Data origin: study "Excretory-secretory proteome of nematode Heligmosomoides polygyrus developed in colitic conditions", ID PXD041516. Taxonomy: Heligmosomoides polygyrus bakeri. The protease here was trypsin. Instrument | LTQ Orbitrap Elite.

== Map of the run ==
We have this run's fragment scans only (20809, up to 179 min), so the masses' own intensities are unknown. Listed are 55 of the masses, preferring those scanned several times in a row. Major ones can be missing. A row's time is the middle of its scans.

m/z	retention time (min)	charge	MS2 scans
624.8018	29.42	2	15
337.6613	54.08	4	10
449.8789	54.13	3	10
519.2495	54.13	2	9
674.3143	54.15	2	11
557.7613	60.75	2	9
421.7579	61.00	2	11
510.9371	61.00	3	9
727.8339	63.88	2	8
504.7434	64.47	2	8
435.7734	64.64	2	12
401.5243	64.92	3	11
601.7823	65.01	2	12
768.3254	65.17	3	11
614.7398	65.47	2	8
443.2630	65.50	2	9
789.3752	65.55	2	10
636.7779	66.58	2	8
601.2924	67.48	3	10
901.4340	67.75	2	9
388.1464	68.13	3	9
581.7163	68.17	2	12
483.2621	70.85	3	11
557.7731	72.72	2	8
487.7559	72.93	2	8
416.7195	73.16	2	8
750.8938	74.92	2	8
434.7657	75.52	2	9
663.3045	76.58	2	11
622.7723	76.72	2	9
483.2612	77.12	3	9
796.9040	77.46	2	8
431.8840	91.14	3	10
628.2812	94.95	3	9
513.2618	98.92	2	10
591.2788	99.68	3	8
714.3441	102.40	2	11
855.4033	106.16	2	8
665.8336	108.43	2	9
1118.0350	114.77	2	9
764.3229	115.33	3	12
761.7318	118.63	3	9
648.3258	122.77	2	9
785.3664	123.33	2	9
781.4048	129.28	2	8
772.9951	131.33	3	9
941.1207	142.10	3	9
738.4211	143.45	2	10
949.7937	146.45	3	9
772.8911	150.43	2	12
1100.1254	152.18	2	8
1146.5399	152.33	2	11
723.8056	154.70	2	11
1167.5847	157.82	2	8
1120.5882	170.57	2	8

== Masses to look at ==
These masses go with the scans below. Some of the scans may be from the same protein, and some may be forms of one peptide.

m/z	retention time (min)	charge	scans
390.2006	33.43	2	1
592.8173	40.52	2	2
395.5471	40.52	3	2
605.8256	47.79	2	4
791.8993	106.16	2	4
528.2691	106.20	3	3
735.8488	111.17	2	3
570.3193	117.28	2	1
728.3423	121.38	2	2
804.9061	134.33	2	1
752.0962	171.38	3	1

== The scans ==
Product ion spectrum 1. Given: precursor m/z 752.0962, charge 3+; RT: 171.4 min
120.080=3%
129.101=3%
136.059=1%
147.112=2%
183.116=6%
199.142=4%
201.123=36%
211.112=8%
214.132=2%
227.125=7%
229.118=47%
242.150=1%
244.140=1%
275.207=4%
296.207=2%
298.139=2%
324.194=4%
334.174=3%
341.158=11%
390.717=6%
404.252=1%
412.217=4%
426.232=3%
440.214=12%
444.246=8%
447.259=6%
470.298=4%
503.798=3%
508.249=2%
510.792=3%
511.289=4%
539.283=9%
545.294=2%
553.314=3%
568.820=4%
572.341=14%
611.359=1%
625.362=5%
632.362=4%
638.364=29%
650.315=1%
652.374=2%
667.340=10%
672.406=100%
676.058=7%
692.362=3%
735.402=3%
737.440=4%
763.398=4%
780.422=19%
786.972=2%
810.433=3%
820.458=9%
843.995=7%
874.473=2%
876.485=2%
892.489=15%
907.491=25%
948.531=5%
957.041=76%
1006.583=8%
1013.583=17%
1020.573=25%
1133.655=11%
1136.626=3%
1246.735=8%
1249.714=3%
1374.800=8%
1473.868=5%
Ions assigned: 147.112 [y1 +K]; 275.207 [y2 +K]; 404.252 [y3 +E]; 572.341 [y5 +PA]; 820.458 [y7 +FT]; 907.491 [y8 +S]; 1020.573 [y9 +L]; 510.792 [y9 2+]; 1133.655 [y10 +I]; 1246.735 [y11 +L]; 1374.800 [y12 +Q]; 1473.868 [y13 +V]; 737.440 [y13 2+]; 786.972 [y14 2+ +V]; 843.995 [y15 2+ +N]; 957.041 [y17 2+ +PE]; 638.364 [y17 3+]; 1013.583 [y18 2+ +L]; 676.058 [y18 3+]; 229.118 [b2 +EV]; 129.101 [y1-H2O]; 948.531 [y17-NH3 2+]; 324.194 [b3-H2O]; 763.398 [b7-H2O]; 201.123 [a2]; 242.150 [internal-QL]; 298.139 [internal-PAE]; 426.232 [internal-PAEK]; 440.214 [internal-PENV]; 539.283 [internal-PENVV]; 667.340 [internal-PENVVQ]; 120.080 [imm(F)]; 511.289 [y9 2+ 13C]
Leading candidate: EVLPENVVQLILSFTPAEKK
Conf.: very strong, 99%

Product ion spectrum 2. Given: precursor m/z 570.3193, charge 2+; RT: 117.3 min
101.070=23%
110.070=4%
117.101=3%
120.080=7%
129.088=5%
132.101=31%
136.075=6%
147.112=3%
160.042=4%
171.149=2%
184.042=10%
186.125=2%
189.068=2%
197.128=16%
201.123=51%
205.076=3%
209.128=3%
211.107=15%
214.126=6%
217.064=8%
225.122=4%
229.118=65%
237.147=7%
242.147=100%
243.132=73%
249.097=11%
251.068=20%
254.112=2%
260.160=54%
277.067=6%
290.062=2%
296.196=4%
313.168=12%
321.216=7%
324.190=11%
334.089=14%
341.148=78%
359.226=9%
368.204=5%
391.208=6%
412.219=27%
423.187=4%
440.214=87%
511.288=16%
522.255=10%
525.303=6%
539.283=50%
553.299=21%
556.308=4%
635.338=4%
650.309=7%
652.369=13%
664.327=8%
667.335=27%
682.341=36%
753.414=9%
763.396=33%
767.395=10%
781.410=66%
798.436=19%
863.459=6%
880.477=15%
Against scan 1, the neutral mass is about 1114.64 Da lighter. Recurring here: that scan's b2. Shifted by that mass: that scan's y12 to 260.160 (y2 here), y13 to 359.226 (y3 here).
Ions assigned: 132.101 [y1 +L]; 260.160 [y2 +Q]; 359.226 [y3 +V]; 798.436 [y7]; 229.118 [b2 +EV]; 682.341 [b6]; 781.410 [b7 +V]; 880.477 [b8 +V]; 243.132 [y2-NH3]; 211.107 [b2-H2O]; 324.190 [b3-H2O]; 664.327 [b6-H2O]; 763.396 [b7-H2O]; 201.123 [a2]; 753.414 [a7]; 341.148 [internal-PEN]; 440.214 [internal-PENV]; 539.283 [internal-PENVV]; 667.335 [internal-PENVVQ]; 101.070 [imm(Q)]
Leading candidate: EVLPENVVQL
Conf.: very strong, 99%

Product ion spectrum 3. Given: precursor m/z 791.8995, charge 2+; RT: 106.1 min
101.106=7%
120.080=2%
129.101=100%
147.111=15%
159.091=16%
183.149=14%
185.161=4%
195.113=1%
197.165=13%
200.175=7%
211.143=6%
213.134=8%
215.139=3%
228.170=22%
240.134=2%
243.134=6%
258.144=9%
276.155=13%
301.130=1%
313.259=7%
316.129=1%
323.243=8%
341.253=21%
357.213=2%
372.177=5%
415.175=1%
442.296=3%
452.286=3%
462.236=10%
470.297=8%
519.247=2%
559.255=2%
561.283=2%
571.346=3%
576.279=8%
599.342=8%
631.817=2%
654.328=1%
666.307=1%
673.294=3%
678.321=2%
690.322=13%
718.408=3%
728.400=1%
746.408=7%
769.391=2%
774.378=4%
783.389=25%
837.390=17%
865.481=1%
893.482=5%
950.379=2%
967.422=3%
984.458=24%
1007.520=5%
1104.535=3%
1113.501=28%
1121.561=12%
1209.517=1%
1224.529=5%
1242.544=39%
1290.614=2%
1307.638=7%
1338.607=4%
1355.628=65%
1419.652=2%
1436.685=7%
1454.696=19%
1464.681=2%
Ions assigned: 147.111 [y1 +K]; 276.155 [y2 +E]; 462.236 [y3 +W]; 576.279 [y4 +N]; 690.322 [y5 +N]; 837.390 [y6 +F]; 984.458 [y7 +F]; 1113.501 [y8 +E]; 1242.544 [y9 +E]; 1355.628 [y10 +I]; 678.321 [y10 2+]; 1454.696 [y11 +V]; 228.170 [b2 +KV]; 341.253 [b3 +I]; 470.297 [b4 +E]; 599.342 [b5 +E]; 746.408 [b6 +F]; 893.482 [b7 +F]; 1007.520 [b8 +N]; 1121.561 [b9 +N]; 561.283 [b9 2+]; 1307.638 [b10 +W]; 654.328 [b10 2+]; 1436.685 [b11 +E]; 129.101 [y1-H2O]; 258.144 [y2-H2O]; 559.255 [y4-NH3]; 673.294 [y5-NH3]; 967.422 [y7-NH3]; 1224.529 [y9-H2O]; 1338.607 [y10-NH3]; 211.143 [b2-NH3]; 323.243 [b3-H2O]; 452.286 [b4-H2O]; 728.400 [b6-H2O]; 1104.535 [b9-NH3]; 1290.614 [b10-NH3]; 1419.652 [b11-NH3]; 101.106 [a1]; 200.175 [a2]; 313.259 [a3]; 571.346 [a5]; 865.481 [a7]; 783.389 [precursor-NH3 2+]; 215.139 [internal-IE-CO]; 243.134 [internal-IE]; 301.130 [internal-NW]; 316.129 [internal-WE]; 372.177 [internal-IEE]; 415.175 [internal-NNW]; 519.247 [internal-IEEF]; 120.080 [imm(F)]; 159.091 [imm(W)]
Leading candidate: KVIEEFFNNWEK
Conf.: very strong, 99%

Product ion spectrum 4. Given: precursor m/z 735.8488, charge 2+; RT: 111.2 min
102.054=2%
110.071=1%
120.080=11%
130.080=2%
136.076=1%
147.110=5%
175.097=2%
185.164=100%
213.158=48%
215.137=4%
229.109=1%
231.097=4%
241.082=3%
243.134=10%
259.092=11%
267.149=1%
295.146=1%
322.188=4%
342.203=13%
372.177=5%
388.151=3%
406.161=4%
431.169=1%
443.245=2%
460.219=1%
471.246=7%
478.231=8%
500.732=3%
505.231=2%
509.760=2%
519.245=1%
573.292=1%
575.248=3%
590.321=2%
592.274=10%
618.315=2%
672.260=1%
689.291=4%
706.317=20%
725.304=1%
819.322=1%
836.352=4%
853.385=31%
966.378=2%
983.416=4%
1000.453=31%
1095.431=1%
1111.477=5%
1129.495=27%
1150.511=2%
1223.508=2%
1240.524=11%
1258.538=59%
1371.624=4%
Ions assigned: 478.231 [y3 +W[+15.9949]EK]; 592.274 [y4 +N]; 706.317 [y5 +N]; 853.385 [y6 +F]; 1000.453 [y7 +F]; 500.732 [y7 2+]; 1129.495 [y8 +E]; 1258.538 [y9 +E]; 1371.624 [y10 +I]; 213.158 [b2 +VI]; 342.203 [b3 +E]; 471.246 [b4 +E]; 618.315 [b5 +F]; 460.219 [y3-H2O]; 575.248 [y4-NH3]; 689.291 [y5-NH3]; 836.352 [y6-NH3]; 1111.477 [y8-H2O]; 1240.524 [y9-H2O]; 185.164 [a2]; 590.321 [a5]; 215.137 [internal-IE-CO]; 231.097 [internal-EE-CO]; 241.082 [internal-EE-H2O]; 243.134 [internal-IE]; 259.092 [internal-EE]; 267.149 [internal-FF-CO]; 295.146 [internal-FF]; 372.177 [internal-IEE]; 388.151 [internal-EEF-H2O]; 406.161 [internal-EEF]; 431.169 [internal-NNW[+15.9949]]; 519.245 [internal-IEEF]; 102.054 [imm(E)]; 120.080 [imm(F)]
Leading candidate: VIEEFFNNW[+15.9949]EK
Conf.: moderate, 75%

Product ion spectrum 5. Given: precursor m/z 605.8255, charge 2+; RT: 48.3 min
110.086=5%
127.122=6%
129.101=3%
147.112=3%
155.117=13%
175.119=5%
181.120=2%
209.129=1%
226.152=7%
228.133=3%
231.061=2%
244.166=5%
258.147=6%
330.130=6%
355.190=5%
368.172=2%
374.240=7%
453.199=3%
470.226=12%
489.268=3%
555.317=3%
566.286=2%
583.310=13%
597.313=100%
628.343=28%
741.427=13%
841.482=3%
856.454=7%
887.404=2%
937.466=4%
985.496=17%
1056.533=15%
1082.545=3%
Ions assigned: 175.119 [y1 +R]; 628.343 [y5]; 741.427 [y6 +I]; 856.454 [y7 +D]; 985.496 [y8 +E]; 1056.533 [y9 +A]; 155.117 [b1 +[+26.0157]-K]; 470.226 [b4 +AED]; 583.310 [b5 +I]; 937.466 [b8 +PQE]; 209.129 [b2-NH3]; 453.199 [b4-NH3]; 566.286 [b5-NH3]; 127.122 [a1]; 555.317 [a5]; 597.313 [precursor-NH3 2+]
Leading candidate: [+26.0157]-KAEDIPQEVR
Conf.: strong, 90%

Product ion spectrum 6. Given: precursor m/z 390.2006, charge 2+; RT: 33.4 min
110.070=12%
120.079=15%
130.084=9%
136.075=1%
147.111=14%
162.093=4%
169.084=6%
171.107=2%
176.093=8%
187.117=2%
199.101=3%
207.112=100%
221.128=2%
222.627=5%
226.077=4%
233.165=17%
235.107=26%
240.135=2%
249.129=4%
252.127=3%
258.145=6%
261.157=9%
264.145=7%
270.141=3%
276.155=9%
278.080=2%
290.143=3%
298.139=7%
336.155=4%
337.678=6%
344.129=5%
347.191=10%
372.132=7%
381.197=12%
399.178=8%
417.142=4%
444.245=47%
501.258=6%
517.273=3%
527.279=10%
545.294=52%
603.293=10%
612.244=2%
Ions assigned: 147.111 [y1 +K]; 276.155 [y2 +E]; 347.191 [y3 +A]; 444.245 [y4 +P]; 222.627 [y4 2+]; 545.294 [y5 +T]; 235.107 [b2 +SF]; 336.155 [b3 +T]; 130.084 [y1-NH3]; 258.145 [y2-H2O]; 527.279 [y5-H2O]; 264.145 [y5-H2O 2+]; 337.678 [y6-H2O 2+]; 207.112 [a2]; 381.197 [precursor-H2O 2+]; 298.139 [internal-PAE]; 120.079 [imm(F)]
Leading candidate: SFTPAEK
Conf.: very strong, 98%

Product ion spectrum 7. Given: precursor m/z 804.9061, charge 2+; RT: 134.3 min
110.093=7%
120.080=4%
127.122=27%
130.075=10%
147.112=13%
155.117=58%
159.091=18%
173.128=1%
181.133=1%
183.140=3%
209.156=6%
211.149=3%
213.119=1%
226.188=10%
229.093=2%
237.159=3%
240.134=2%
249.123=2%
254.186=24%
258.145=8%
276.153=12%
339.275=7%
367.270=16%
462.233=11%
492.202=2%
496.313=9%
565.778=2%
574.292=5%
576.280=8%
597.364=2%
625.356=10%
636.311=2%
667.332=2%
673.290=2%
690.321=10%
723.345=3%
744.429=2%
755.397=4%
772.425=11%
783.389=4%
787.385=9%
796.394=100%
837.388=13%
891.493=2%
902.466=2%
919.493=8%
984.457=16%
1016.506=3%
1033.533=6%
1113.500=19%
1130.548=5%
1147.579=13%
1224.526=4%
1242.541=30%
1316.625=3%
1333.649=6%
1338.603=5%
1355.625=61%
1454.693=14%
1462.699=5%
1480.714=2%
Compared with scan 3, the neutral mass is about 26.01 Da heavier. Recurring here: scan 3's y4, y5, y6, y7, y8, y9, y10 and y11. Moved by the same mass: that scan's b2 to 254.186, b3 to 367.270, b4 to 496.313, b5 to 625.356, b6 to 772.425.
Ions assigned: 147.112 [y1 +K]; 276.153 [y2 +E]; 462.233 [y3 +W]; 576.280 [y4 +N]; 690.321 [y5 +N]; 837.388 [y6 +F]; 984.457 [y7 +F]; 1113.500 [y8 +E]; 1242.541 [y9 +E]; 1355.625 [y10 +I]; 1454.693 [y11 +V]; 155.117 [b1 +[+26.0157]-K]; 254.186 [b2 +V]; 367.270 [b3 +I]; 496.313 [b4 +E]; 625.356 [b5 +E]; 772.425 [b6 +F]; 919.493 [b7 +F]; 1033.533 [b8 +N]; 1147.579 [b9 +N]; 574.292 [b9 2+]; 1333.649 [b10 +W]; 667.332 [b10 2+]; 1462.699 [b11 +E]; 258.145 [y2-H2O]; 673.290 [y5-NH3]; 1224.526 [y9-H2O]; 1338.603 [y10-NH3]; 237.159 [b2-NH3]; 755.397 [b6-NH3]; 902.466 [b7-NH3]; 1016.506 [b8-NH3]; 1130.548 [b9-NH3]; 565.778 [b9-NH3 2+]; 1316.625 [b10-NH3]; 723.345 [b11-NH3 2+]; 127.122 [a1]; 339.275 [a3]; 597.364 [a5]; 744.429 [a6]; 891.493 [a7]; 796.394 [precursor-NH3 2+]; 229.093 [internal-NN]; 120.080 [imm(F)]; 159.091 [imm(W)]
Leading candidate: [+26.0157]-KVIEEFFNNWEK
Conf.: strong, 90%

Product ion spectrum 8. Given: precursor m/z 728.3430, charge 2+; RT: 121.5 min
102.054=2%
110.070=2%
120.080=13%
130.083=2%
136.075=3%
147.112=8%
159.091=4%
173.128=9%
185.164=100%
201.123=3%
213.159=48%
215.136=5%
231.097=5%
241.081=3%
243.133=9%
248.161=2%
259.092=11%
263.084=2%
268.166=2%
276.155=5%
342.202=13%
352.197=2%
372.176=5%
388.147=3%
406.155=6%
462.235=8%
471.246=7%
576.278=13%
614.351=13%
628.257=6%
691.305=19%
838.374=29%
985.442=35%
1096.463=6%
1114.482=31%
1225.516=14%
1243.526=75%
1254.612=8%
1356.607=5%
Against scan 3, the neutral mass is about 127.11 Da lighter. Shared peaks include scan 3's y1, y2, y3 and y4.
Ions assigned: 147.112 [y1 +K]; 276.155 [y2 +E]; 462.235 [y3 +W]; 576.278 [y4 +N]; 691.305 [y5 +N[+0.9840]]; 838.374 [y6 +F]; 985.442 [y7 +F]; 1114.482 [y8 +E]; 1243.526 [y9 +E]; 1356.607 [y10 +I]; 213.159 [b2 +VI]; 342.202 [b3 +E]; 471.246 [b4 +E]; 1096.463 [y8-H2O]; 1225.516 [y9-H2O]; 185.164 [a2]; 231.097 [internal-EE-CO]; 241.081 [internal-EE-H2O]; 243.133 [internal-IE]; 259.092 [internal-EE]; 372.176 [internal-IEE]; 102.054 [imm(E)]; 120.080 [imm(F)]; 159.091 [imm(W)]
Leading candidate: VIEEFFN[+0.9840]NWEK
Conf.: strong, 95%

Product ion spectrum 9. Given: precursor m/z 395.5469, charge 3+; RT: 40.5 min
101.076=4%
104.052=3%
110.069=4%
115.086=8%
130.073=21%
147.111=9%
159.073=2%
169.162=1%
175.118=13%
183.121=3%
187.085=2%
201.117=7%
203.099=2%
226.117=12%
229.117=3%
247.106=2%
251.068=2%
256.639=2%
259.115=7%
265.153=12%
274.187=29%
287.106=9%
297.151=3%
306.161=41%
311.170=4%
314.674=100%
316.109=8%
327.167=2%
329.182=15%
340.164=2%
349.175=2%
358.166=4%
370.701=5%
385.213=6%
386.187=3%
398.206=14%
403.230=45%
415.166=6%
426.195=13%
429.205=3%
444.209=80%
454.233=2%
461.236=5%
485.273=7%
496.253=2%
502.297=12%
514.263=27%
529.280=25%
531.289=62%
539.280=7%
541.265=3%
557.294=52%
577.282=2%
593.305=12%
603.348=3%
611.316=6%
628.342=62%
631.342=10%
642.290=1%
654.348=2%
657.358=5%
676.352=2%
Against scan 5, this peptide measures about 26.02 Da lighter. Shared peaks include scan 5's y1 and y5. Moved by the same mass: scan 5's b4 to 444.209, b5 to 557.294.
Ions assigned: 175.118 [y1 +R]; 274.187 [y2 +V]; 403.230 [y3 +E]; 531.289 [y4 +Q]; 628.342 [y5 +P]; 314.674 [y5 2+]; 329.182 [b3 +KAE]; 444.209 [b4 +D]; 557.294 [b5 +I]; 654.348 [b6 +P]; 514.263 [y4-NH3]; 611.316 [y5-NH3]; 306.161 [y5-NH3 2+]; 311.170 [b3-H2O]; 426.195 [b4-H2O]; 539.280 [b5-H2O]; 226.117 [internal-PQ]; 229.117 [internal-DI]; 454.233 [internal-DIPQ]
Leading candidate: KAEDIPQEVR
Conf.: very strong, 99%

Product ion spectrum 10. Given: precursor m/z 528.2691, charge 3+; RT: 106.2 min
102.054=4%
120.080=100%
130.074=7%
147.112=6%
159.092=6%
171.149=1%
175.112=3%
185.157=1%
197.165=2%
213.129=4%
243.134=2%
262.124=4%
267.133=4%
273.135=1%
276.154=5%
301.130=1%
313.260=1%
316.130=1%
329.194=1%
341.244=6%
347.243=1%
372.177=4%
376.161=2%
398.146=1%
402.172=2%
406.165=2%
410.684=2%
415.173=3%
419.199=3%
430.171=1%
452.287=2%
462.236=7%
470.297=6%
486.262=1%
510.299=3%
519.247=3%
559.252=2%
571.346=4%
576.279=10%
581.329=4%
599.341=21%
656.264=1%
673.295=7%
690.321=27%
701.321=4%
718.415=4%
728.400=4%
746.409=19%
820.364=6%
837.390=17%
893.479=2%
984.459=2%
Same neutral mass as scan 3, at another charge and at about the same time. The peaks in common include scan 3's b7, y1, y2, y3, y4, y5, y6 and y7.
Ions assigned: 147.112 [y1 +K]; 276.154 [y2 +E]; 462.236 [y3 +W]; 576.279 [y4 +N]; 690.321 [y5 +N]; 837.390 [y6 +F]; 419.199 [y6 2+]; 984.459 [y7 +F]; 470.297 [b4]; 599.341 [b5 +E]; 746.409 [b6 +F]; 893.479 [b7 +F]; 559.252 [y4-NH3]; 673.295 [y5-NH3]; 820.364 [y6-NH3]; 410.684 [y6-NH3 2+]; 452.287 [b4-H2O]; 581.329 [b5-H2O]; 728.400 [b6-H2O]; 313.260 [a3]; 571.346 [a5]; 718.415 [a6]; 243.134 [internal-IE]; 273.135 [internal-NW-CO]; 301.130 [internal-NW]; 316.130 [internal-WE]; 372.177 [internal-IEE]; 376.161 [internal-FNN]; 415.173 [internal-NNW]; 430.171 [internal-NWE]; 519.247 [internal-IEEF]; 102.054 [imm(E)]; 120.080 [imm(F)]; 159.092 [imm(W)]
Leading candidate: KVIEEFFNNWEK
Conf.: very strong, 99%

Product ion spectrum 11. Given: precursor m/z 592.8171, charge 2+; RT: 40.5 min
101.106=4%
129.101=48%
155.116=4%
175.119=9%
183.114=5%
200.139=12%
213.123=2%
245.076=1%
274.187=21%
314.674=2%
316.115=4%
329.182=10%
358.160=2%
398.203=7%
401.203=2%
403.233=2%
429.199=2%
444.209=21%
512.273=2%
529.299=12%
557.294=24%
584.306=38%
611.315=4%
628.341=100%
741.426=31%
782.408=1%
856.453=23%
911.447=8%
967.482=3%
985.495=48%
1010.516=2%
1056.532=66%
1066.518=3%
Same neutral mass as scan 9, at another charge and at about the same time. Recurring here: scan 9's b3, b4, b5, y1, y2, y3, y5 and y5 2+.
Ions assigned: 175.119 [y1 +R]; 274.187 [y2 +V]; 403.233 [y3 +E]; 628.341 [y5 +PQ]; 314.674 [y5 2+]; 741.426 [y6 +I]; 856.453 [y7 +D]; 985.495 [y8 +E]; 1056.532 [y9 +A]; 200.139 [b2 +KA]; 329.182 [b3 +E]; 444.209 [b4 +D]; 557.294 [b5 +I]; 782.408 [b7 +PQ]; 911.447 [b8 +E]; 1010.516 [b9 +V]; 611.315 [y5-NH3]; 967.482 [y8-H2O]; 183.114 [b2-NH3]; 101.106 [a1]; 529.299 [a5]; 584.306 [precursor-NH3 2+]; 245.076 [internal-ED]; 316.115 [internal-AED]; 358.160 [internal-EDI]; 429.199 [internal-AEDI]
Leading candidate: KAEDIPQEVR
Conf.: very strong, 99%

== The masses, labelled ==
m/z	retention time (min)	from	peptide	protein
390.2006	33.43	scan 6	SFTPAEK	Fatty-acid and retinol-binding protein 1 (Q962H2)
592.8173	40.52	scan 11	KAEDIPQEVR	Fatty-acid and retinol-binding protein 1 (Q962H2)
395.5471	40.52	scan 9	KAEDIPQEVR	Fatty-acid and retinol-binding protein 1 (Q962H2)
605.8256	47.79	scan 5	[+26.0157]-KAEDIPQEVR	Fatty-acid and retinol-binding protein 1 (Q962H2)
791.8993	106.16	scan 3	KVIEEFFNNWEK	Fatty-acid and retinol-binding protein 1 (Q962H2)
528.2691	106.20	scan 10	KVIEEFFNNWEK	Fatty-acid and retinol-binding protein 1 (Q962H2)
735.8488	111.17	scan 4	VIEEFFNNW[+15.9949]EK (uncertain)	Fatty-acid and retinol-binding protein 1 (Q962H2), if the peptide is right
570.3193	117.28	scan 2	EVLPENVVQL	Fatty-acid and retinol-binding protein 1 (Q962H2)
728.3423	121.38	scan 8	VIEEFFN[+0.9840]NWEK	Fatty-acid and retinol-binding protein 1 (Q962H2)
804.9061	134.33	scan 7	[+26.0157]-KVIEEFFNNWEK	Fatty-acid and retinol-binding protein 1 (Q962H2)
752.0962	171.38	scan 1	EVLPENVVQLILSFTPAEKK	Fatty-acid and retinol-binding protein 1 (Q962H2)

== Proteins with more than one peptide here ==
- Scans 1, 2, 3, 5, 6, 7, 8, 9, 10 and 11: 6 peptides of Fatty-acid and retinol-binding protein 1 (Q962H2). These scans cover residues 21-61 of its 170 residues. Scan 4 may belong here too.